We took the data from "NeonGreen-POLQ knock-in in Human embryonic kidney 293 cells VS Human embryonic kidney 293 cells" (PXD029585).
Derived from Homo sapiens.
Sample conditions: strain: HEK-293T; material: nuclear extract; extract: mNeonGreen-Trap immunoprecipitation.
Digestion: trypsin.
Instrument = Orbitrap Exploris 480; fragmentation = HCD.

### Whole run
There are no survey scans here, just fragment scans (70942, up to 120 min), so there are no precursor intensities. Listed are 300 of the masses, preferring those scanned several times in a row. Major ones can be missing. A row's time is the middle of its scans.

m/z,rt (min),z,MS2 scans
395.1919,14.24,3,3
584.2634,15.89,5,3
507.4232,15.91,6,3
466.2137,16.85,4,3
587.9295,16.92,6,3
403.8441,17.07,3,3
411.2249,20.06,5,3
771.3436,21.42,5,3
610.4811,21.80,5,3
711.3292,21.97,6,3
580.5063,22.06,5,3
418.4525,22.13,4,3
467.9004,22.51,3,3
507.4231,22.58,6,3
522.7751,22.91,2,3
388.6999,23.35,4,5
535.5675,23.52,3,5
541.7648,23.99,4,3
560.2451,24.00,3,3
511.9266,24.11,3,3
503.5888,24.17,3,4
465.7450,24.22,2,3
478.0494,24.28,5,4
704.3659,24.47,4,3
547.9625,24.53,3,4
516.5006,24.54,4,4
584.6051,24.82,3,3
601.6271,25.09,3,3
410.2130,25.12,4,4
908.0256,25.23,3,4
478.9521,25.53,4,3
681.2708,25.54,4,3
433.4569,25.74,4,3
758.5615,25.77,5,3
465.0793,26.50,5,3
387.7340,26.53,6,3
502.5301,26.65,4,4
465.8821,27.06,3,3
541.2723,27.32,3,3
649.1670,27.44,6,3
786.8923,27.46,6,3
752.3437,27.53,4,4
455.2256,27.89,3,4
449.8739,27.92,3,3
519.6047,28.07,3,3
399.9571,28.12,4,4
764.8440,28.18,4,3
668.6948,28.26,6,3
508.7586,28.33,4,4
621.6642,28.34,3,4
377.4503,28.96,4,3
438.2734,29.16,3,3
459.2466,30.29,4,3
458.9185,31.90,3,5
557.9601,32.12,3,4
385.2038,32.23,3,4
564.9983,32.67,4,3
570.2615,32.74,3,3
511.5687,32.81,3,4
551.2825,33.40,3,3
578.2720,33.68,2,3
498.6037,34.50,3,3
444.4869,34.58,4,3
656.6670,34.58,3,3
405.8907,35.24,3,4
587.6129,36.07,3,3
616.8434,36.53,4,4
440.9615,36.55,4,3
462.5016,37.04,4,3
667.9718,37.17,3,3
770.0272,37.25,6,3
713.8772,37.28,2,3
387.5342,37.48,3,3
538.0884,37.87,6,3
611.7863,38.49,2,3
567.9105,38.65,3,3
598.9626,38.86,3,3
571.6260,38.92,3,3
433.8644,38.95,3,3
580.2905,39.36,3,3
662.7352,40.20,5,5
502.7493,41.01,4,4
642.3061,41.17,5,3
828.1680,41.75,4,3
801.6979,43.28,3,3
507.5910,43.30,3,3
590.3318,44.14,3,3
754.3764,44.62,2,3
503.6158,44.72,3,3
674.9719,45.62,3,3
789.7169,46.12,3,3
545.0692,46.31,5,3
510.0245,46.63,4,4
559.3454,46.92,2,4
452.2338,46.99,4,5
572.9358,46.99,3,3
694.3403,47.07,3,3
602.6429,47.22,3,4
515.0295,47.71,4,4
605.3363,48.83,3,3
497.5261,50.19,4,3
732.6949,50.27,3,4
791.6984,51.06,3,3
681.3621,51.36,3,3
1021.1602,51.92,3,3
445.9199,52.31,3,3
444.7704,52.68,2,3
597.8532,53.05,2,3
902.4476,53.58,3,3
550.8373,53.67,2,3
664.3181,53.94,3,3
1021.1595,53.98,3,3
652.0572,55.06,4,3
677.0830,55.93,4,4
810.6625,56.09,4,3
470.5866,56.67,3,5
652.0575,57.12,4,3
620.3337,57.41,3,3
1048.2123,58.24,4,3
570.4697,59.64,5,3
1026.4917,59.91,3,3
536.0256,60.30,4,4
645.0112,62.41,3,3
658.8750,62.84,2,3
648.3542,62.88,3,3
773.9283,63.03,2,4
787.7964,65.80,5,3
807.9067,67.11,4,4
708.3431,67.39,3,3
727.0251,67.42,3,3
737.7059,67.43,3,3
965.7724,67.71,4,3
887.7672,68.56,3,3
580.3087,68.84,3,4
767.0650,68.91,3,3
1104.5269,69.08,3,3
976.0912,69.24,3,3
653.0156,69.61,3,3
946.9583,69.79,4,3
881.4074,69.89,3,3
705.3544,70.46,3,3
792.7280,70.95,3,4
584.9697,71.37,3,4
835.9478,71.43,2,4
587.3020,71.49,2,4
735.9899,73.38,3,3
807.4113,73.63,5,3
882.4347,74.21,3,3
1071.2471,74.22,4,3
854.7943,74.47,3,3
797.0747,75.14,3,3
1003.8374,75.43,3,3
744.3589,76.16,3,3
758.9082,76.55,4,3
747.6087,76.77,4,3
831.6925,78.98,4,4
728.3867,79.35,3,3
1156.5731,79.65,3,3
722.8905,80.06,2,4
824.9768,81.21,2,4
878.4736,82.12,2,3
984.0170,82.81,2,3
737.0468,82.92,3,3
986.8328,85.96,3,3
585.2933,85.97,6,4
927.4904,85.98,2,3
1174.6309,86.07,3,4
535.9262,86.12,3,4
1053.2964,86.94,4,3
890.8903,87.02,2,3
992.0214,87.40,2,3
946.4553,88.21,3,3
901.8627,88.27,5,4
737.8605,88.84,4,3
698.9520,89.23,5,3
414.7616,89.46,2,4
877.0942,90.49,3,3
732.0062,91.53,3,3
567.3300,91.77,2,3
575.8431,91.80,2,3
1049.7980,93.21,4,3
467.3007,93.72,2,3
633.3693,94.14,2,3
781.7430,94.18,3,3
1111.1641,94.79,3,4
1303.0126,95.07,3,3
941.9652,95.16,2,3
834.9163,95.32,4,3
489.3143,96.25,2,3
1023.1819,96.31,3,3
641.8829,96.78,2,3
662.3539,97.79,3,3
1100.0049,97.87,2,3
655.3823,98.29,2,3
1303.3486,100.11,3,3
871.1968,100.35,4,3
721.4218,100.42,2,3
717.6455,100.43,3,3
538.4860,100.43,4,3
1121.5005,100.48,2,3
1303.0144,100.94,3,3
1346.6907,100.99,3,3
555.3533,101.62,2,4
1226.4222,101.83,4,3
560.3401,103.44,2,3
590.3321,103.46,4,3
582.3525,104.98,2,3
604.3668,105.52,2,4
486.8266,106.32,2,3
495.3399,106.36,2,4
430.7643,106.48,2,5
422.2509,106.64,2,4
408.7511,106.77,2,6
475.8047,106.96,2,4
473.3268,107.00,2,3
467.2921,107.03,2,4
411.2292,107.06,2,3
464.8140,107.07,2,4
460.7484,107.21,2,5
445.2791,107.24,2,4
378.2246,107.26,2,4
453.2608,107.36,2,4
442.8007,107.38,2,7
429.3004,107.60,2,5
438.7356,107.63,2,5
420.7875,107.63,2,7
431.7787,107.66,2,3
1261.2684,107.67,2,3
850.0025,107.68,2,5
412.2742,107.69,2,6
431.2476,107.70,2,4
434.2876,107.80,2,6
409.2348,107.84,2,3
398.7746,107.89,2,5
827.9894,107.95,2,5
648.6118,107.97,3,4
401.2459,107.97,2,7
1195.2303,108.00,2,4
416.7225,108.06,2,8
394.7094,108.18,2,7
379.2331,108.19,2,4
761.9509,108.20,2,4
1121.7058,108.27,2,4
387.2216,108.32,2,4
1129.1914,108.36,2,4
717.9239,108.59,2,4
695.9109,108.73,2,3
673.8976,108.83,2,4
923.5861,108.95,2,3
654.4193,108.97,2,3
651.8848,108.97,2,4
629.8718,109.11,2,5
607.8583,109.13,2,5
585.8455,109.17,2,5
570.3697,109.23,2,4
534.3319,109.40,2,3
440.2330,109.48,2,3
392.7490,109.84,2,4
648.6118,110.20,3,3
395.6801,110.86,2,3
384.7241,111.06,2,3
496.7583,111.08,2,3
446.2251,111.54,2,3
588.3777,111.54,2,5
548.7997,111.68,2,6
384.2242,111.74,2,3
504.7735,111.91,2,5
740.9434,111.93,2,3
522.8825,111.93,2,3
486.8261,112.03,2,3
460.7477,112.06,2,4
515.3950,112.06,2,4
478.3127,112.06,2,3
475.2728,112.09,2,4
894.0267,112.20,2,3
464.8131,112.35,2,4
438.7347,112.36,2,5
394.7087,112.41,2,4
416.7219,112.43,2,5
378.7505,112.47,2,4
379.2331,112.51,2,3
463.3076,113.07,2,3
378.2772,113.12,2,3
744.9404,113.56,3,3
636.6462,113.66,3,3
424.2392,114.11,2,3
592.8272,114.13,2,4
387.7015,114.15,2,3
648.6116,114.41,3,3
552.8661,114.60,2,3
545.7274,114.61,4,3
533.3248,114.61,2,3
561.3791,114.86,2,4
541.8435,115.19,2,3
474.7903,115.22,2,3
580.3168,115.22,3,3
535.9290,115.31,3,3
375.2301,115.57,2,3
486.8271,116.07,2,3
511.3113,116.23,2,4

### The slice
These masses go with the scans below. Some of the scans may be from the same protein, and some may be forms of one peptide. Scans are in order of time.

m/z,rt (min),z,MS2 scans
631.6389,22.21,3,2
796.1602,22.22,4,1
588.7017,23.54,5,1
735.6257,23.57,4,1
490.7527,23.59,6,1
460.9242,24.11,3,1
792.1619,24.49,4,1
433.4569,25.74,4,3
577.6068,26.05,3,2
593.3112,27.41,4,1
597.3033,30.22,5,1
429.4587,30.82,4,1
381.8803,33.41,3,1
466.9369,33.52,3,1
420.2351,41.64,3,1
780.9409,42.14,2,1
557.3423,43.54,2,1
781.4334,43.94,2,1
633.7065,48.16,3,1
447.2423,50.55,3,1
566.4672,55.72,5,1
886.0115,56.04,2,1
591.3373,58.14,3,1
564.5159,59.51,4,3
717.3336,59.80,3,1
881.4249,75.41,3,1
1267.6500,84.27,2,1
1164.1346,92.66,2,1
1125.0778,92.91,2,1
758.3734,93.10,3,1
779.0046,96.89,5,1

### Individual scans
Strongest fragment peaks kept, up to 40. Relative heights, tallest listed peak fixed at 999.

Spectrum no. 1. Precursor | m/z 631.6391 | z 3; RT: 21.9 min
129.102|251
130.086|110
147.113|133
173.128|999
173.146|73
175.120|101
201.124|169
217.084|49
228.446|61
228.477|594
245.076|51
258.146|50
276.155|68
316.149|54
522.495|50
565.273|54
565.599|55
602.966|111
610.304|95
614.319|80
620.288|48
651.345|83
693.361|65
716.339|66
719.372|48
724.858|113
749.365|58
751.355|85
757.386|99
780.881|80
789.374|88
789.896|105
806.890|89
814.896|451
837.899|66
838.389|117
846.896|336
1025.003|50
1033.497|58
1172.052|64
Top hit: SLDEM(+15.99)EKQQREQVEK, 0.90
From: Splicing factor, proline- and glutamine-rich (SFPQ, P23246)
Peak identities: a2 = 173.128, y13-CH4SO^2+ = 814.896, y13^2+ = 846.896, y1-H2O = 129.102, b2 = 201.124, y1 = 147.113, y13-NH3^2+ = 838.389, y11^2+ = 724.858, y1-NH3 = 130.086, y12-CH4SO^2+ = 757.386, precursor-CH4SO^3+ = 610.304, y12^2+ = 789.374, y10^2+ = 651.345, y5-H2O = 614.319, y12-NH3^2+ = 780.881, y2 = 276.155, y11-NH3^2+ = 716.339, y13-H2O^2+ = 837.899, b3 = 316.149, DE internal = 245.076, y2-H2O = 258.146, DE-CO internal = 217.084

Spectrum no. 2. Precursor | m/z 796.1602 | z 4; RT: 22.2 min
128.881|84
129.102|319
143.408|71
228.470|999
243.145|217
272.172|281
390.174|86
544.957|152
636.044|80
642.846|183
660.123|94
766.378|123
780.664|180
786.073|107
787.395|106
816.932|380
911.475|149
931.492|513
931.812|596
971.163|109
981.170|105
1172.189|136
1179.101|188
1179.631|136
Top hit: GGKM(+15.99)PGGPKPGGGPGLSTPGGHPKPPHRGGGEPR, 0.60; or anything else, 0.40
From: Splicing factor, proline- and glutamine-rich (SFPQ, P23246), if the peptide is right
Peak identities: y30^3+ = 931.492, y16^2+ = 816.932, y2 = 272.172, b3 = 243.145, y12^2+ = 642.846, y16^3+ = 544.957, b18-H2O^2+ = 766.378, y25^3+ = 786.073, b4 = 390.174

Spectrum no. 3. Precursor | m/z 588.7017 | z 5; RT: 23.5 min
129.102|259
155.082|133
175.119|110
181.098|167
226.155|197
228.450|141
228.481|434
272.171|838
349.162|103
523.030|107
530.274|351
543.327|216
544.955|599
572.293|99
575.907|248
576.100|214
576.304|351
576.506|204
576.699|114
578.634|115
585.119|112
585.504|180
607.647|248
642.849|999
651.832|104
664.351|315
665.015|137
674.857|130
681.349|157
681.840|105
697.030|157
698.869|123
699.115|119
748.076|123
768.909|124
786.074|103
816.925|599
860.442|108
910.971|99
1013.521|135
Top hit: M(+15.99)PGGPKPGGGPGLSTPGGHPKPPHRGGGEPR, 0.90
From: Splicing factor, proline- and glutamine-rich (SFPQ, P23246)
Peak identities: y12^2+ = 642.849, y2 = 272.171, y16^3+ = 544.955, y16^2+ = 816.925, y10^2+ = 530.274, y20^3+ = 664.351, y18^3+ = 607.647, PK internal = 226.155, b2-CH4SO = 181.098, b7 = 681.349, PG internal = 155.082, y17^3+ = 578.634, y1 = 175.119, y25^3+ = 786.074, PGGH internal = 349.162, y18^2+ = 910.971

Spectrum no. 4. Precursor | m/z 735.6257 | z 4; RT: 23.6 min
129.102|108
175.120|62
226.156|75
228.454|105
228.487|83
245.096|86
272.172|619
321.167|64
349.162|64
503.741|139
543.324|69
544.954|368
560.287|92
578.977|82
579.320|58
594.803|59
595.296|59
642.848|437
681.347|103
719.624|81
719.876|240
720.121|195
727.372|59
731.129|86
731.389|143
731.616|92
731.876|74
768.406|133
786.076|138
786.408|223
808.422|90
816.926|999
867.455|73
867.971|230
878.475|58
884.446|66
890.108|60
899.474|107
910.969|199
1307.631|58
Same neutral mass as scan 3, in a different charge state and at about the same time. Recurring here: that scan's b7, y1, y2, y12^2+, y16^2+, y16^3+, y18^2+ and y25^3+.
Top hit: M(+15.99)PGGPKPGGGPGLSTPGGHPKPPHRGGGEPR, 0.90
From: Splicing factor, proline- and glutamine-rich (SFPQ, P23246)
Peak identities: y16^2+ = 816.926, y2 = 272.172, y12^2+ = 642.848, y16^3+ = 544.954, precursor-CH4SO^4+ isotope = 719.876, y25^3+ isotope = 786.408, y18^2+ = 910.969, precursor-CH4SO^4+ 2nd isotope = 720.121, y14-NH3^2+ = 731.389, b12^2+ = 503.741, y25^3+ = 786.076, y15^2+ = 768.406, b7 = 681.347, b13^2+ = 560.287, y16-NH3^2+ = 808.422, b2 = 245.096, precursor-H2O^4+ = 731.129, precursor-CH4SO^4+ = 719.624, PK internal = 226.156, y17^2+ = 867.455, PGGH internal = 349.162, y1 = 175.120, b29^3+ = 890.108, b14-NH3^2+ = 595.296, b14-H2O^2+ = 594.803, b15 = 1307.631

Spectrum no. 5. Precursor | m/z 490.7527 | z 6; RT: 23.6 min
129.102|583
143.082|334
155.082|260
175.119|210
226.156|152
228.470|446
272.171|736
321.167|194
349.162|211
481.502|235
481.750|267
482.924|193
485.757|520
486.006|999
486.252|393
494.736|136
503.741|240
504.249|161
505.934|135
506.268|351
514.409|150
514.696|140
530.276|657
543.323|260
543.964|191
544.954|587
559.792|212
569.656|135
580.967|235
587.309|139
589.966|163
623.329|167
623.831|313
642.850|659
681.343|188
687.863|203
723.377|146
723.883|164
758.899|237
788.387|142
Same neutral mass as scan 3, in a different charge state and at about the same time. Recurring here: that scan's b7, y1, y2, y10^2+, y12^2+ and y16^3+.
Top hit: M(+15.99)PGGPKPGGGPGLSTPGGHPKPPHRGGGEPR, 0.90
From: Splicing factor, proline- and glutamine-rich (SFPQ, P23246)
Peak identities: y2 = 272.171, y12^2+ = 642.850, y10^2+ = 530.276, y16^3+ = 544.954, y9^2+ = 481.750, b12^2+ = 503.741, PGGH internal = 349.162, y1 = 175.119, b7 = 681.343, b12-H2O^2+ = 494.736

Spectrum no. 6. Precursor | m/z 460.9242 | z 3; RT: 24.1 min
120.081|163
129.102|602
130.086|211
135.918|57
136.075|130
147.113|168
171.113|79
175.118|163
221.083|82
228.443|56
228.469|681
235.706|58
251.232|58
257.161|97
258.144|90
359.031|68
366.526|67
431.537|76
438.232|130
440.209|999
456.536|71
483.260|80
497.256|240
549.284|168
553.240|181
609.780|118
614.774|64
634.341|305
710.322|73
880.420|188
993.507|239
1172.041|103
Top hit: LGLHRTEGELQK, 0.90
From: Isoform 2 of Mitochondrial adenyl nucleotide antiporter SLC25A25 (SLC25A25, Q6KCM7-2) (or a close relative)
Peak identities: y1-H2O = 129.102, y11^2+ = 634.341, b9^2+ = 497.256, b9 = 993.507, y1-NH3 = 130.086, y9^2+ = 549.284, y1 = 147.113, y2-H2O = 257.161, y2-NH3 = 258.144, b2 = 171.113, y9^3+ = 366.526

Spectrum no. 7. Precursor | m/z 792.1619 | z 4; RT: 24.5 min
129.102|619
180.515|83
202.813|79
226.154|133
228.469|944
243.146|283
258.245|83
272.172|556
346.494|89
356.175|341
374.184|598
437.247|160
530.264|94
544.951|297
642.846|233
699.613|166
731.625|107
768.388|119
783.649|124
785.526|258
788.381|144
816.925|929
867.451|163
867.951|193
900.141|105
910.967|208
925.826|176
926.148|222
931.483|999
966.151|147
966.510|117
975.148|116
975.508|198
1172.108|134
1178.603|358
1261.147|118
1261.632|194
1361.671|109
Compared with scan 4, this peptide measures about 226.14 Da heavier. The peaks in common include scan 4's y2, y12^2+, y15^2+, y16^2+, y16^3+, y17^2+ and y18^2+.
Top hit: GGKMPGGPKPGGGPGLSTPGGHPKPPHRGGGEPR, 0.90
From: Splicing factor, proline- and glutamine-rich (SFPQ, P23246)
Peak identities: y30^3+ = 931.483, y16^2+ = 816.925, b4 = 374.184, y2 = 272.172, y25^2+ = 1178.603, b4-H2O = 356.175, y16^3+ = 544.951, b3 = 243.146, y12^2+ = 642.846, y18^2+ = 910.967, y17^2+ isotope = 867.951, y17^2+ = 867.451, PGGPK internal = 437.247, PK internal = 226.154, y15^2+ = 768.388, y31^3+ = 975.148, y31^4+ = 731.625

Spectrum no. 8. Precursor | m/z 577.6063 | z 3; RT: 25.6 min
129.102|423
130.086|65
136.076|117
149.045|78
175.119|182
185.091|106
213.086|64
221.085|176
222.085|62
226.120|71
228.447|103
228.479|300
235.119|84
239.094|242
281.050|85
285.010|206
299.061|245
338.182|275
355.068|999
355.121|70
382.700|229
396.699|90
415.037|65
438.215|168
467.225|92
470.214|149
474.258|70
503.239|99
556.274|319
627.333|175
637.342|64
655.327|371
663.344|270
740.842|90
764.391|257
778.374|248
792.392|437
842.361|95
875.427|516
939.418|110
Top hit: RHPTYHPDM(+15.99)IEYR, 0.99
From: Krueppel-like factor 14 (KLF14, Q8TD94)
Peak identities: y7-CH4SO = 875.427, b6 = 792.392, b5 = 655.327, precursor-CH4SO^3+ = 556.274, y2 = 338.182, y5-CH4SO = 663.344, a6 = 764.391, y6-CH4SO = 778.374, y1 = 175.119, a5 = 627.333, y7-CH4SO^2+ = 438.215, y7^2+ = 470.214, Y immonium = 136.076, y7 = 939.418, y6 = 842.361, y3 = 467.225, b6^2+ = 396.699, b4-H2O = 474.258

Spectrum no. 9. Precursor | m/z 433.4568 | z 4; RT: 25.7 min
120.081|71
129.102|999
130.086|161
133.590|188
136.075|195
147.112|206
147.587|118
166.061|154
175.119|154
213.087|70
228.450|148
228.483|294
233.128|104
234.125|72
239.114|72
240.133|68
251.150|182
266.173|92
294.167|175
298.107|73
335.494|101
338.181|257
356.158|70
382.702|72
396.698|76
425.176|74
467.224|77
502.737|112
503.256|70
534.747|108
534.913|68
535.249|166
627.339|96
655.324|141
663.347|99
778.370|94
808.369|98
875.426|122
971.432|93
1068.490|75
The same neutral mass as scan 8, at another charge and at about the same time. The peaks in common include scan 8's b5, b6^2+, y1, y2 and y3.
Top hit: RHPTYHPDM(+15.99)IEYR, 0.99
From: Krueppel-like factor 14 (KLF14, Q8TD94)
Peak identities: y2 = 338.181, Y immonium = 136.075, b2 = 294.167, y1 = 175.119, b5 = 655.324, y7-CH4SO = 875.426, b2^2+ = 147.587, b8^2+ = 502.737, b8^3+ = 335.494, y5-CH4SO = 663.347, a5 = 627.339, y6-CH4SO = 778.370, a2 = 266.173, y3 = 467.224, b6^2+ = 396.698

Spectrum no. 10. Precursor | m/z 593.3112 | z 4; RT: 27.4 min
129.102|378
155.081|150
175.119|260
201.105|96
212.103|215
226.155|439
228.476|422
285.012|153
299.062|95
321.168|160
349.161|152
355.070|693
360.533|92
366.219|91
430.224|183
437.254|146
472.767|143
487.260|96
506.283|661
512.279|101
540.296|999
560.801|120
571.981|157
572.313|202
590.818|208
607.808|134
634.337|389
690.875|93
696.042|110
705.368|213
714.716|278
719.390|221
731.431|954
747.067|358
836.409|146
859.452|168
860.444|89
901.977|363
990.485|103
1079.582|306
Top hit: MPGGPKPGGGPGLSTPGGHPKPPHR, 0.99
From: Splicing factor, proline- and glutamine-rich (SFPQ, P23246)
Peak identities: y10^2+ = 540.296, y6 = 731.431, y4 = 506.283, PK internal = 226.155, y12^2+ = 634.337, y19^2+ = 901.977, y24^3+ = 747.067, y10 = 1079.582, y23^3+ = 714.716, y1 = 175.119, y14^2+ = 719.390, PGG internal = 212.103, y11^2+ = 590.818, PGGH internal = 349.161, PG internal = 155.081, b10 = 836.409, PGGPK internal = 437.254, b12 = 990.485, y15^3+ = 512.279, a2 = 201.105, y13^2+ = 690.875, y10^3+ = 360.533, y6^2+ = 366.219

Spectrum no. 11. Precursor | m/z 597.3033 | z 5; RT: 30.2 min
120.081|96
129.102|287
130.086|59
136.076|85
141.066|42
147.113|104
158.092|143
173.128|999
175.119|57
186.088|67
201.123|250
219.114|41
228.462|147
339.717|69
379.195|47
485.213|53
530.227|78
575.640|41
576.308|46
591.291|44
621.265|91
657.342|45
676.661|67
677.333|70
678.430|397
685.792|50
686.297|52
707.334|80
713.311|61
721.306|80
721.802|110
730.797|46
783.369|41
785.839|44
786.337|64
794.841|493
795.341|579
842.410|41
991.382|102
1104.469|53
Top hit: NASSRPASAISGQNNNHSGNKPDPPPVLR, 0.60; or anything else, 0.40
From: Ensconsin (MAP7, Q14244), if the peptide is right
Peak identities: y6 = 678.430, a2 = 158.092, y6^2+ = 339.717, b2 = 186.088, y1 = 175.119, b9 = 842.410

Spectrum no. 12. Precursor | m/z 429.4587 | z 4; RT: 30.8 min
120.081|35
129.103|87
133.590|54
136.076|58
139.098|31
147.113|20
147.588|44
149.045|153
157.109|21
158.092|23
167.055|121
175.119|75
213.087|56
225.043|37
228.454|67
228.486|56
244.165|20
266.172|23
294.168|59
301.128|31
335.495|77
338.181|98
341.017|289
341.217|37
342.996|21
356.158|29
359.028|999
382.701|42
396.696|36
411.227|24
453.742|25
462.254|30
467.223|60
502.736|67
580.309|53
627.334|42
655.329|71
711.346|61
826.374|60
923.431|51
Against scan 8, this peptide measures about 15.99 Da lighter. The peaks in common include that scan's b5, b6^2+, y1, y2 and y3. Shifted by that mass: that scan's y6 to 826.374, y7 to 923.431.
Top hit: RHPTYHPDMIEYR, 0.99
From: Krueppel-like factor 14 (KLF14, Q8TD94)
Peak identities: y2 = 338.181, b8^3+ = 335.495, y1 = 175.119, b5 = 655.329, b8^2+ = 502.736, y5 = 711.346, y6 = 826.374, y3 = 467.223, b2 = 294.168, Y immonium = 136.076, y4 = 580.309, y7 = 923.431, b2^2+ = 147.588, a5 = 627.334, b6^2+ = 396.696, a2 = 266.172, y1-NH3 = 158.092, y1-H2O = 157.109

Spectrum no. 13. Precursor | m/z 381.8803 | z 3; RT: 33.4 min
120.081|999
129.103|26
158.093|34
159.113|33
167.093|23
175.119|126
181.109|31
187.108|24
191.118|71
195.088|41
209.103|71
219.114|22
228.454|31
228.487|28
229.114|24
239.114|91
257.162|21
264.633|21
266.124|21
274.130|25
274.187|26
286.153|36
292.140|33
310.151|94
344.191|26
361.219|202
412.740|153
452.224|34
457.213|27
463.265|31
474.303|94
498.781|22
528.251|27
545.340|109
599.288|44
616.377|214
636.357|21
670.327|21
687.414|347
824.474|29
Top hit: FATHAAALSVR, 0.99
From: Splicing factor, proline- and glutamine-rich (SFPQ, P23246)
Peak identities: F immonium = 120.081, y7 = 687.414, y6 = 616.377, y3 = 361.219, y8^2+ = 412.740, y1 = 175.119, y5 = 545.340, y4 = 474.303, ATH internal = 310.151, TH internal = 239.114, a2 = 191.118, HA internal = 209.103, b6 = 599.288, y1-NH3 = 158.093, SV-CO internal = 159.113, ATH-H2O internal = 292.140, y9^2+ = 463.265, HA-CO internal = 181.109, y8 = 824.474, b5 = 528.251, b4 = 457.213, y3-NH3 = 344.191, y2 = 274.187, SV internal = 187.108, b4^2+ = 229.114, b2 = 219.114, y10^2+ = 498.781, b7 = 670.327, b5^2+ = 264.633, y2-NH3 = 257.162

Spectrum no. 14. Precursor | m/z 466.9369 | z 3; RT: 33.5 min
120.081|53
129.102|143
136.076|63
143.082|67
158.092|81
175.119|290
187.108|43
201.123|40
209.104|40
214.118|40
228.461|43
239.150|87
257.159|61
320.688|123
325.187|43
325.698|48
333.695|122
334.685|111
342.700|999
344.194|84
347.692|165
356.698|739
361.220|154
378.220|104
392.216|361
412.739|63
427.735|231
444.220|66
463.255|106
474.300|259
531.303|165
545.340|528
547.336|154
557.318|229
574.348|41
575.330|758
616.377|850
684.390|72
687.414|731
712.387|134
Compared with scan 13, the neutral mass is about 255.17 Da heavier. The peaks in common include scan 13's y1, y3, y4, y5, y6, y7 and y8^2+. Shifted by that mass, divided by the ion's charge: that scan's b4 to 712.387 (b6 here), b4^2+ to 356.698 (b6^2+ here), b5^2+ to 392.216 (b7^2+ here).
Top hit: VRFATHAAALSVR, 0.99
From: Splicing factor, proline- and glutamine-rich (SFPQ, P23246)
Peak identities: y6 = 616.377, b5 = 575.330, b6^2+ = 356.698, y7 = 687.414, y5 = 545.340, b7^2+ = 392.216, y1 = 175.119, y4 = 474.300, b8^2+ = 427.735, b5-H2O = 557.318, b6-H2O^2+ = 347.692, a5 = 547.336, y3 = 361.220, b6 = 712.387, b9^2+ = 463.255, b2-NH3 = 239.150, y3-NH3 = 344.194, y1-NH3 = 158.092, a6 = 684.390, AA internal = 143.082, y8^2+ = 412.739, y2-NH3 = 257.159, b2-NH3^2+ = 120.081, SV internal = 187.108, LS internal = 201.123, HA internal = 209.104, AAA internal = 214.118

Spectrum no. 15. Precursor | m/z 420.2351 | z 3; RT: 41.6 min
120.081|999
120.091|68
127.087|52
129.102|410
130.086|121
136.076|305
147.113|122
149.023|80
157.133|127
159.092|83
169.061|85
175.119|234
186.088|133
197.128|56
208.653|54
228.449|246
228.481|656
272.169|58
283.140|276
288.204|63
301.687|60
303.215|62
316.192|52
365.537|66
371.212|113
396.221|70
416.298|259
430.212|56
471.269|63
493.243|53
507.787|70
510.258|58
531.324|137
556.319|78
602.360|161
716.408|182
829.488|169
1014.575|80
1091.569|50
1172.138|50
Top hit: FPGQLNADLRK, 0.99
From: Tubulin beta chain (TUBB, P07437) (or a close relative)
Peak identities: F immonium = 120.081, y1-H2O = 129.102, PGQ internal = 283.140, y3 = 416.298, y6 = 716.408, y7 = 829.488, y5 = 602.360, y4 = 531.324, GQ internal = 186.088, y1 = 147.113, y1-NH3 = 130.086, y10^3+ = 371.212, y9 = 1014.575, y10^2+ = 556.319, y9^2+ = 507.787, y2 = 303.215, y5^2+ = 301.687, b4 = 430.212, y3^2+ = 208.653

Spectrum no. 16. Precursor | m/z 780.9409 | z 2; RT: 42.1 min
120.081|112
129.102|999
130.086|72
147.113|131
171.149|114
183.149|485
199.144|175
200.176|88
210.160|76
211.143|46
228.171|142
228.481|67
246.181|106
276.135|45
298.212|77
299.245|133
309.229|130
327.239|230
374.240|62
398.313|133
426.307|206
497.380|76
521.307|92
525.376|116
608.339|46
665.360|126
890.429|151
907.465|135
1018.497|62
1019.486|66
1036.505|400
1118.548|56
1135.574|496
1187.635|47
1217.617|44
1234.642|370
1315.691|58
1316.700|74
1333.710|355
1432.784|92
Top hit: KVVVVEQNGSFQVK, 0.99
From: Zinc finger protein 740 (ZNF740, Q8NDX6)
Peak identities: y1-H2O = 129.102, y10 = 1135.574, y9 = 1036.505, y11 = 1234.642, y12 = 1333.710, b3 = 327.239, b4 = 426.307, VV internal = 199.144, y8-NH3 = 890.429, b2 = 228.171, y8 = 907.465, a3 = 299.245, a4 = 398.313, y1 = 147.113, b3-H2O = 309.229, y6 = 665.360, b5 = 525.376, VV-CO internal = 171.149, F immonium = 120.081, y2 = 246.181, y4 = 521.307, y13 = 1432.784, a2 = 200.176, VVV internal = 298.212, b2-H2O = 210.160, a5 = 497.380, b12 isotope = 1316.700, y1-NH3 = 130.086, y9-NH3 = 1019.486, y3 = 374.240, y9-H2O = 1018.497, b12 = 1315.691, y10-NH3 = 1118.548, b11 = 1187.635, b2-NH3 = 211.143, y5 = 608.339, FQ internal = 276.135, y11-NH3 = 1217.617

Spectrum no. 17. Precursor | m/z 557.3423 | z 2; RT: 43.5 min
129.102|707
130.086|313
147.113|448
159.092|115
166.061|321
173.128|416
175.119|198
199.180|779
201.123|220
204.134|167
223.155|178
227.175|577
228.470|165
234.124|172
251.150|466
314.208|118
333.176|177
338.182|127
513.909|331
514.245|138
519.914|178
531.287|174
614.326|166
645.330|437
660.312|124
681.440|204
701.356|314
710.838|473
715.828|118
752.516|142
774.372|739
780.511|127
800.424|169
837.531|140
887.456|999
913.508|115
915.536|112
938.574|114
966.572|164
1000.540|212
Top hit: ALRLNLVGEK selected as M+1, 0.75; or anything else, 0.25
From: Translation machinery-associated protein 16 (TMA16, Q96EY4), if the peptide is right
Peak identities: y1-H2O = 129.102, y1 = 147.113, y1-NH3 = 130.086, b6 = 681.440, y3 = 333.176, b9 = 966.572, a7 = 752.516, b8 = 837.531, b7 = 780.511, a9 = 938.574

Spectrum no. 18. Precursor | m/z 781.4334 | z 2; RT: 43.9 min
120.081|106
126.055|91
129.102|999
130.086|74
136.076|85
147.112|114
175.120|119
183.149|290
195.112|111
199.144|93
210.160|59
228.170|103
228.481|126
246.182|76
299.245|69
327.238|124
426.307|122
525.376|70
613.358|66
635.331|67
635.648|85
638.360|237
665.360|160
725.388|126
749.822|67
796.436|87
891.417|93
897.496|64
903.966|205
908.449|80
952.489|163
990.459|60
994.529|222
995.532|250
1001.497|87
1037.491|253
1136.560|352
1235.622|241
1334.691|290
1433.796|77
Relative to scan 16, the neutral mass is about 0.98 Da heavier. Shared peaks include that scan's b2, b3, b4, b5, y1, y2 and y6. Shifted by that mass: that scan's y8 to 908.449, y9 to 1037.491, y10 to 1136.560, y11 to 1235.622, y12 to 1334.691.
Top hit: KVVVVEQN(+0.98)GSFQVK, 0.99
From: Zinc finger protein 740 (ZNF740, Q8NDX6)
Peak identities: y1-H2O = 129.102, y10 = 1136.560, y12 = 1334.691, y9 = 1037.491, y11 = 1235.622, y6 = 665.360, b3 = 327.238, b4 = 426.307, y1 = 147.112, F immonium = 120.081, b2 = 228.170, y8-NH3 = 891.417, y8 = 908.449, y2 = 246.182, y1-NH3 = 130.086, b5 = 525.376, a3 = 299.245, b8 = 897.496, b2-H2O = 210.160

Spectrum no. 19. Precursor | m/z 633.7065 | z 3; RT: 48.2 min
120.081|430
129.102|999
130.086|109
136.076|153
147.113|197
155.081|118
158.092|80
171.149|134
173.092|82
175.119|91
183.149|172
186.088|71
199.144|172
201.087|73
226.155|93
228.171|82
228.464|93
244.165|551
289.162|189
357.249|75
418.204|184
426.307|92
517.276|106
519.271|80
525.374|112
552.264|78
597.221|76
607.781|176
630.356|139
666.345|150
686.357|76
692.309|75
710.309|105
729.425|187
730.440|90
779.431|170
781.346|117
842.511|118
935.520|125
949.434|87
Compared with scan 16, the neutral mass is about 338.23 Da heavier. Shared peaks include scan 16's b2, b4, b5 and y1.
Top hit: KVVVVEQNGSFQVKIPK, 0.90
From: Zinc finger protein 740 (ZNF740, Q8NDX6)
Peak identities: y1-H2O = 129.102, y2 = 244.165, F immonium = 120.081, y1 = 147.113, y7-NH3 = 842.511, b5 = 525.374, y1-NH3 = 130.086, y2-H2O = 226.155, b4 = 426.307, b2 = 228.171, y3 = 357.249
Likely co-fragmented peptide: NHEDTLANAGVLFDKEK (3+), giving b5 = 597.221, y5 = 666.345, b6 = 710.309, y6 = 779.431, b7 = 781.346, y8 = 935.520

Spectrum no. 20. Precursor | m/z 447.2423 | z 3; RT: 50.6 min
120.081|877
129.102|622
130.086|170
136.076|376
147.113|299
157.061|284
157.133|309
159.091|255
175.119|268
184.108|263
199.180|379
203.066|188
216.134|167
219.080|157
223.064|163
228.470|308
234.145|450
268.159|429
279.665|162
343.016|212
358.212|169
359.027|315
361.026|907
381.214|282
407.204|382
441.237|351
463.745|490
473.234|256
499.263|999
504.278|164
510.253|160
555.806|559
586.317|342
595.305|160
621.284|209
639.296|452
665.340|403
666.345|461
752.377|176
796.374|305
Top hit: QTLAIYDRFGR, 0.99
From: Large ribosomal subunit protein mL45 (MRPL45, Q9BRJ2)
Peak identities: y8^2+ = 499.263, F immonium = 120.081, y9^2+ = 555.806, y7^2+ = 463.745, y4^2+ = 268.159, y6^2+ = 407.204, Y immonium = 136.076, precursor-H2O^3+ = 441.237, y6-NH3 = 796.374, y1 = 175.119

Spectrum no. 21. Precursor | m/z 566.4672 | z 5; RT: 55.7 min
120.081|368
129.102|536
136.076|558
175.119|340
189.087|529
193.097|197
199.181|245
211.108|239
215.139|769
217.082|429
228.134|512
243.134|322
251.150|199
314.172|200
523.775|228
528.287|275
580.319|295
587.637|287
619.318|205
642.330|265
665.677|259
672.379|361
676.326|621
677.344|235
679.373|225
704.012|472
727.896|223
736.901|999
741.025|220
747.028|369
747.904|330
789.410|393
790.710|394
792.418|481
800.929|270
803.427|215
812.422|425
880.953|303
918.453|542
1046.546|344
Top hit: LESEMEDAYHEHQANLLRQDLMR, 0.90
From: Splicing factor, proline- and glutamine-rich (SFPQ, P23246)
Peak identities: a2 = 215.139, Y immonium = 136.076, y17^3+ = 704.012, y13^2+ = 812.422, y19^3+ = 790.710, y18^3+ = 747.028, y1 = 175.119, y12^2+ = 747.904, b2 = 243.134, y14^2+ = 880.953, y14^3+ = 587.637, y16^3+ = 665.677, y11^2+ = 679.373
Likely co-fragmented peptide: VQEAILKELGSEEVR (3+), giving b2 = 228.134, y6 = 676.326, y7 = 789.410, y8 = 918.453, y9 = 1046.546

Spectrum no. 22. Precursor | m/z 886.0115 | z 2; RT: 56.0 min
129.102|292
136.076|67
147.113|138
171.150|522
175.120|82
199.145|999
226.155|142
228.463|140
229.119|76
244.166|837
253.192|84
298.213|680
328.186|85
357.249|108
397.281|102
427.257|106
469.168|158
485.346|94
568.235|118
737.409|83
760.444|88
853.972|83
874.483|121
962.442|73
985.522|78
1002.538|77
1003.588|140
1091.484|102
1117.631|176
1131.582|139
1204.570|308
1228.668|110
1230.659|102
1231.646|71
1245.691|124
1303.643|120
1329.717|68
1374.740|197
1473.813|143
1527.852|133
Compared with scan 19, the neutral mass is about 128.09 Da lighter. The peaks in common include scan 19's y1, y2 and y3. Shifted by that mass: that scan's b4 to 298.213 (b3 here), b5 to 397.281 (b4 here).
Top hit: VVVVEQNGSFQVKIPK, 0.99
From: Zinc finger protein 740 (ZNF740, Q8NDX6)
Peak identities: b2 = 199.145, y2 = 244.166, b3 = 298.213, a2 = 171.150, y1-H2O = 129.102, y12 = 1374.740, y10 = 1117.631, y13 = 1473.813, y2-H2O = 226.155, y9 = 1003.588, y1 = 147.113, b14 = 1527.852, y11 = 1245.691, y11-NH3 = 1228.668, y3 = 357.249, VVVE internal = 427.257, b4 = 397.281, y4 = 485.346, VVE internal = 328.186, y13^2+ = 737.409, VE internal = 229.119

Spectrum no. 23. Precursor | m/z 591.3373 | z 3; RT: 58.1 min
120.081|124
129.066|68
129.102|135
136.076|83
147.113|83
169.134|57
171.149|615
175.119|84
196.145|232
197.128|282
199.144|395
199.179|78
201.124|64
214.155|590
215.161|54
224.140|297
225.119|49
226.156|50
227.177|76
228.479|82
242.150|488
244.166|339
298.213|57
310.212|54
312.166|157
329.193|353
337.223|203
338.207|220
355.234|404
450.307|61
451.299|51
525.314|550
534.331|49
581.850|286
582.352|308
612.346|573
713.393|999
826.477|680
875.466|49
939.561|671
Top hit: VVVVEQN(+0.98)GSFQVKIPK, 0.40; or anything else, 0.60
From: Zinc finger protein 740 (ZNF740, Q8NDX6), if the peptide is right
Peak identities: a2 = 171.149, b2 = 199.144, y2 = 244.166, y1-H2O = 129.102, F immonium = 120.081, y1 = 147.113, b3 = 298.213, y2-H2O = 226.156

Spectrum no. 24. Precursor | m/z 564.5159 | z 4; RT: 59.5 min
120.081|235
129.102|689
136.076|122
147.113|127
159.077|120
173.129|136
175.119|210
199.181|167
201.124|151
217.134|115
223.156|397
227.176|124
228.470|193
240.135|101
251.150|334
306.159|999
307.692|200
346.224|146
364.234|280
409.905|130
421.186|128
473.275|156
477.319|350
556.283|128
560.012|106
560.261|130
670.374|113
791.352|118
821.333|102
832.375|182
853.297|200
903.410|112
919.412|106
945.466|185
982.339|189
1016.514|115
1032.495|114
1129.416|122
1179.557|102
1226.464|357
Top hit: HILIHTGEKPFECDICD(-18.01)M(+15.99)R, 0.45; or HILIHTGEKPFECD(-18.01)ICDM(+15.99)R, 0.40; or anything else, 0.15
From: Zinc finger protein 740 (ZNF740, Q8NDX6)
Peak identities (best match): a2 = 223.156, y10 = 1226.464, b4 = 477.319, b2 = 251.150, b3 = 364.234, F immonium = 120.081, y1 = 175.119, b5^2+ = 307.692, y7 = 853.297, y8 = 982.339, IL-CO internal = 199.181, b3-H2O = 346.224, precursor-NH3^4+ = 560.261, IL internal = 227.176, y9 = 1129.416, TG internal = 159.077, precursor-H2O^4+ = 560.012, y14^2+ = 821.333

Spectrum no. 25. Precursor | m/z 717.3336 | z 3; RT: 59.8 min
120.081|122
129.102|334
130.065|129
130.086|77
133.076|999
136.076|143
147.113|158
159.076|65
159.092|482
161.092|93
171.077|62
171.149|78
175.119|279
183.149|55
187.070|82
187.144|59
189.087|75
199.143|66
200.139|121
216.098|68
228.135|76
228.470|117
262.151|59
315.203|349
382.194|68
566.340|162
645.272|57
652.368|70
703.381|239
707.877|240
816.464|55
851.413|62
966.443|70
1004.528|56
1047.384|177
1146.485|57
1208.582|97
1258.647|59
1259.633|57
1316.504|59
Top hit: ADSEEERDDVSTLGSMLPAK, 0.90
From: Polyhomeotic-like protein 1 (PHC1, P78364)
Peak identities: y3 = 315.203, y1-H2O = 129.102, y7 = 703.381, b9 = 1047.384, y1 = 147.113, y2-H2O = 200.139, b2 = 187.070, y1-NH3 = 130.086, a2 = 159.076, y8 = 816.464

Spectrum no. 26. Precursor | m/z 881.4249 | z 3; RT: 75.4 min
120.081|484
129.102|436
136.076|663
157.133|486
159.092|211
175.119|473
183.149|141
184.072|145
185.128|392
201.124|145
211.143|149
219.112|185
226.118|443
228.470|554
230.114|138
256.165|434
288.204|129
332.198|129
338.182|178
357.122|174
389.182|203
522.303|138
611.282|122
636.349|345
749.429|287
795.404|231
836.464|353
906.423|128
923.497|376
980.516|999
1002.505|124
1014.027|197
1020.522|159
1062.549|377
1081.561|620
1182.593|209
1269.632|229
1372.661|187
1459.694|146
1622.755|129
Top hit: AIAFTQYPQYSCSTTGSSLNAIYR, 0.99
From: Ferrochelatase, mitochondrial (FECH, P22830)
Peak identities: y9 = 980.516, Y immonium = 136.076, y10 = 1081.561, a2 = 157.133, F immonium = 120.081, y1 = 175.119, PQ internal = 226.118, b3 = 256.165, b2 = 185.128, y8 = 923.497, y7 = 836.464, y5 = 636.349, y6 = 749.429, b7 = 795.404, y12 = 1269.632, y11 = 1182.593, QYP internal = 389.182, y13 = 1372.661, AF internal = 219.112, y2 = 338.182, b9 = 1020.522, y14 = 1459.694, SL internal = 201.124, TQ internal = 230.114, y4 = 522.303, y15 = 1622.755, IAF internal = 332.198, b9-H2O = 1002.505

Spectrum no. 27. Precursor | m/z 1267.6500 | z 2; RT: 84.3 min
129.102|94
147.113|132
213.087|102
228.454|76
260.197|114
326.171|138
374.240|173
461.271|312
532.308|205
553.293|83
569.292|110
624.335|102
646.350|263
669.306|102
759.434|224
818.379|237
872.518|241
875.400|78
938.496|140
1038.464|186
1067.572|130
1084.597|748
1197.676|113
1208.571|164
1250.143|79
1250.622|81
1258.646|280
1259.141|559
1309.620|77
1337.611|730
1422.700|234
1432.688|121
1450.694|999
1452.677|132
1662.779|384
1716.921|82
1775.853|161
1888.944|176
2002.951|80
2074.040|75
Top hit: ERQQFEGYGLEIPDILNASNLK, 0.99
From: Translation machinery-associated protein 16 (TMA16, Q96EY4)
Peak identities: b12 = 1450.694, y10 = 1084.597, b11 = 1337.611, precursor-NH3^2+ = 1259.141, b14 = 1662.779, y4 = 461.271, precursor-H2O^2+ = 1258.646, y6 = 646.350, y8 = 872.518, b6 = 818.379, a12 = 1422.700, y7 = 759.434, y5 = 532.308, b8 = 1038.464, b16 = 1888.944, y3 = 374.240, b10 = 1208.571, b15 = 1775.853, IPD internal = 326.171, y1 = 147.113, y10-NH3 = 1067.572, b12-H2O = 1432.688, y2 = 260.197, y11 = 1197.676, PD internal = 213.087, PDILNA internal = 624.335, b11^2+ = 669.306, y1-H2O = 129.102, PDILN internal = 553.293, y16 = 1716.921, b7 = 875.400, a11 = 1309.620, b18 = 2074.040

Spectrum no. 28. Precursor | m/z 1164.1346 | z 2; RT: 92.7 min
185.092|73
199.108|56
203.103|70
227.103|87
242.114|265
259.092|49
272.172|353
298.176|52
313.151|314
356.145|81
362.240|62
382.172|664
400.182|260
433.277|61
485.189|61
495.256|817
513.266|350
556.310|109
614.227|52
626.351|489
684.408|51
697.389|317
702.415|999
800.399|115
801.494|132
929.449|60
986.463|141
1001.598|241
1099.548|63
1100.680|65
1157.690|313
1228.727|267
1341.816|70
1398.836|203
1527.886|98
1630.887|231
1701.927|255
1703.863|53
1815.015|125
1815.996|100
Top hit: (+42.01)-AQASLLACEGLAGVSLVPTAASKK, 0.99
From: Zinc finger protein 740 (ZNF740, Q8NDX6)
Peak identities: y7 = 702.415, b5-H2O = 495.256, b4-H2O = 382.172, b6 = 626.351, b5 = 513.266, b7 = 697.389, b3 = 313.151, y12 = 1157.690, y13 = 1228.727, b2 = 242.114, b4 = 400.182, y18 = 1701.927, y10 = 1001.598, y17 = 1630.887, y15 = 1398.836, b10 = 986.463, y19 = 1815.015, b8 = 800.399, PTAASK internal = 556.310, y16 = 1527.886, y14 = 1341.816, y11 = 1100.680, b11 = 1099.548, y3 = 362.240, y4 = 433.277, b9 = 929.449, PT internal = 199.108, VPT internal = 298.176, y7-H2O = 684.408

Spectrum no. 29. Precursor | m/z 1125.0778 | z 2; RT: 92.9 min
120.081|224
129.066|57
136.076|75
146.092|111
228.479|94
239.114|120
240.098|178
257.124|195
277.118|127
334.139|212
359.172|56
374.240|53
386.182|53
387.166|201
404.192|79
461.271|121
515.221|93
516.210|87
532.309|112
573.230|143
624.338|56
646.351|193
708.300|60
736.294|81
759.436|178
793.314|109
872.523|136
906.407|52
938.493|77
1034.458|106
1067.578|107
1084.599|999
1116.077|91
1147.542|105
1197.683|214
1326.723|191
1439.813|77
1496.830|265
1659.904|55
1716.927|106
Against scan 27, the neutral mass is about 285.14 Da lighter. Shared peaks include scan 27's y4, y5, y6, y7, y8, y10, y11 and y16.
Top hit: QQFEGYGLEIPDILNASNLK, 0.99
From: Translation machinery-associated protein 16 (TMA16, Q96EY4)
Peak identities: y10 = 1084.599, y14 = 1496.830, F immonium = 120.081, y11 = 1197.683, FEG internal = 334.139, b3-NH3 = 387.166, b2 = 257.124, y6 = 646.351, y12 = 1326.723, b2-NH3 = 240.098, y7 = 759.436, b5-NH3 = 573.230, y8 = 872.523, FE internal = 277.118, y4 = 461.271, b2-H2O = 239.114, y5 = 532.309, b7-NH3 = 793.314, y10-NH3 = 1067.578, b9-H2O = 1034.458, y16 = 1716.927, b10-H2O = 1147.542, b4-H2O = 515.221, precursor-H2O^2+ = 1116.077, b4-NH3 = 516.210, b6-NH3 = 736.294, b3 = 404.192, y13 = 1439.813, Y immonium = 136.076, PDILNA internal = 624.338, y15 = 1659.904, y3 = 374.240, b3-H2O = 386.182, b8-NH3 = 906.407

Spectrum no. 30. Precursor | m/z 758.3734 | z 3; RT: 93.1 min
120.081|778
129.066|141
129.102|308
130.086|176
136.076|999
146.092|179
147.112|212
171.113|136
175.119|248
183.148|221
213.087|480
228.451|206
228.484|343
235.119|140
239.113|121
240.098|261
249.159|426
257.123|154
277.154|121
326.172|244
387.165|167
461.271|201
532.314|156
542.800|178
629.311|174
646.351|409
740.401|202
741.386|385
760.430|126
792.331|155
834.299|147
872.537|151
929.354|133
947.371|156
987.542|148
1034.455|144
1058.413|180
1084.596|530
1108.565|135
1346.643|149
Compared with scan 29, the neutral mass is about 23.96 Da heavier. Shared peaks include scan 29's b2, y4, y5, y6 and y10.
Top hit: QQFEGYGLEIPDILNASNLK with an aluminium ion in place of three protons (+23.958 Da) (unlocalised), 0.90
From: Translation machinery-associated protein 16 (TMA16, Q96EY4)
Peak identities: Y immonium = 136.076, F immonium = 120.081, y10 = 1084.596, PD internal = 213.087, y6 = 646.351, y1-H2O = 129.102, b2-NH3 = 240.098, IPD internal = 326.172, y1 = 147.112, y14-NH3^2+ = 740.401, y4 = 461.271, b9-H2O = 1058.413, y10^2+ = 542.800, y1-NH3 = 130.086, b3-NH3 = 387.165, y5 = 532.314, b8 = 947.371, b2 = 257.123, y9 = 987.542, b7 = 834.299, GL internal = 171.113, b2-H2O = 239.113

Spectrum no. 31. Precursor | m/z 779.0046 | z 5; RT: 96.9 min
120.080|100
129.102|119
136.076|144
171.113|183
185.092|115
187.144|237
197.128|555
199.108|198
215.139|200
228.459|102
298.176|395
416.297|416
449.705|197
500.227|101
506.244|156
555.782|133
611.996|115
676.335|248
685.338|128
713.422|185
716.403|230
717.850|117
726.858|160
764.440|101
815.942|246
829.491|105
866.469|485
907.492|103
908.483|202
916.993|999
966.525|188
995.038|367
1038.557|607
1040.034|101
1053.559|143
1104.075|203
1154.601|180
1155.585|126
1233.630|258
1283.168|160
Against scan 15, this peptide measures about 2632.30 Da heavier. Shared peaks include that scan's y3, y6 and y7.
Top hit: LTTPTYGDLNHLVSATMSGVTTCLRFPGQLNADLRK, 0.90
From: Tubulin beta chain (TUBB, P07437) (or a close relative)
Peak identities: y16^2+ = 916.993, y19^2+ = 1038.557, b2-H2O = 197.128, y15^2+ = 866.469, y3 = 416.297, b3-H2O = 298.176, y18^2+ = 995.038, y23^2+ = 1233.630, y14^2+ = 815.942, a2 = 187.144, y6 = 716.403, y20^2+ = 1104.075, y16-NH3^2+ = 908.483, b2 = 215.139, TP internal = 199.108, y17^2+ = 966.525, TP-CO internal = 171.113, y21^2+ = 1154.601, y24^2+ = 1283.168, Y immonium = 136.076, y1-H2O = 129.102, y7 = 829.491, y13^2+ = 764.440, F immonium = 120.080

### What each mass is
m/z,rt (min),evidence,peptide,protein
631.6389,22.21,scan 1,SLDEM(+15.99)EKQQREQVEK,SFPQ
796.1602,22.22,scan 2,GGKM(+15.99)PGGPKPGGGPGLSTPGGHPKPPHRGGGEPR (uncertain),"SFPQ, if the peptide is right"
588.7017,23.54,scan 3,M(+15.99)PGGPKPGGGPGLSTPGGHPKPPHRGGGEPR,SFPQ
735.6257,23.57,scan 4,M(+15.99)PGGPKPGGGPGLSTPGGHPKPPHRGGGEPR,SFPQ
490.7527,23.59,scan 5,M(+15.99)PGGPKPGGGPGLSTPGGHPKPPHRGGGEPR,SFPQ
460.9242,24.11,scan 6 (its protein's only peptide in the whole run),LGLHRTEGELQK,SLC25A25 (or a close relative) (rests on one peptide)
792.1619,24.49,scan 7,GGKMPGGPKPGGGPGLSTPGGHPKPPHRGGGEPR,SFPQ
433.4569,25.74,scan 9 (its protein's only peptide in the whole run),RHPTYHPDM(+15.99)IEYR,KLF14 (rests on one peptide)
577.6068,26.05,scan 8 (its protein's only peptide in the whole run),RHPTYHPDM(+15.99)IEYR,KLF14 (rests on one peptide)
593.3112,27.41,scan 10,MPGGPKPGGGPGLSTPGGHPKPPHR,SFPQ
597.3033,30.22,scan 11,NASSRPASAISGQNNNHSGNKPDPPPVLR (uncertain),"MAP7, if the peptide is right"
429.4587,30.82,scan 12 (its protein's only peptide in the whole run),RHPTYHPDMIEYR,KLF14 (rests on one peptide)
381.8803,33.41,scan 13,FATHAAALSVR,SFPQ
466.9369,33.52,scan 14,VRFATHAAALSVR,SFPQ
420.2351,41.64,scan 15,FPGQLNADLRK,TUBB (or a close relative)
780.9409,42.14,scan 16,KVVVVEQNGSFQVK,ZNF740
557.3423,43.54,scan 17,ALRLNLVGEK selected as M+1 (uncertain),"TMA16, if the peptide is right"
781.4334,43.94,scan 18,KVVVVEQN(+0.98)GSFQVK,ZNF740
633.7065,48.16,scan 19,KVVVVEQNGSFQVKIPK,ZNF740
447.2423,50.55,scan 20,QTLAIYDRFGR,MRPL45
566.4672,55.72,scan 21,LESEMEDAYHEHQANLLRQDLMR,SFPQ
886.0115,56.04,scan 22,VVVVEQNGSFQVKIPK,ZNF740
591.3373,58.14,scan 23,VVVVEQN(+0.98)GSFQVKIPK (only a guess),"ZNF740, if the peptide is right"
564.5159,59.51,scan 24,HILIHTGEKPFECDICD(-18.01)M(+15.99)R (site uncertain),ZNF740
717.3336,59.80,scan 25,ADSEEERDDVSTLGSMLPAK,PHC1
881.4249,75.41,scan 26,AIAFTQYPQYSCSTTGSSLNAIYR,FECH
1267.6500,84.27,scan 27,ERQQFEGYGLEIPDILNASNLK,TMA16
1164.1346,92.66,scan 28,(+42.01)-AQASLLACEGLAGVSLVPTAASKK,ZNF740
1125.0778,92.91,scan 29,QQFEGYGLEIPDILNASNLK,TMA16
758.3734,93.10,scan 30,QQFEGYGLEIPDILNASNLK with an aluminium ion in place of three protons (+23.958 Da) (unlocalised),TMA16
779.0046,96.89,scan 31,LTTPTYGDLNHLVSATMSGVTTCLRFPGQLNADLRK,TUBB (or a close relative)

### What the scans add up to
- Scans 1, 3, 4, 5, 7, 10, 13, 14 and 21: 7 peptides of Splicing factor, proline- and glutamine-rich (SFPQ, P23246). These scans cover residues 209-242, 364-376, 496-510 and 519-541 of its 707 residues. Scan 2 may belong here too.
- Scans 15 and 31: 2 peptides of Tubulin beta chain (TUBB, P07437). These scans cover residues 217-252 of its 444 residues. Each could also come from a close relative.
- Scans 16, 18, 19, 22, 24 and 28: 5 peptides of Zinc finger protein 740 (ZNF740, Q8NDX6). These scans cover residues 2-25, 83-99 and 119-137 of its 193 residues. Scan 23 may belong here too.
- Scans 27, 29 and 30: 2 peptides of Translation machinery-associated protein 16 (TMA16, Q96EY4). These scans cover residues 120-141 of its 203 residues. Scan 17 may belong here too.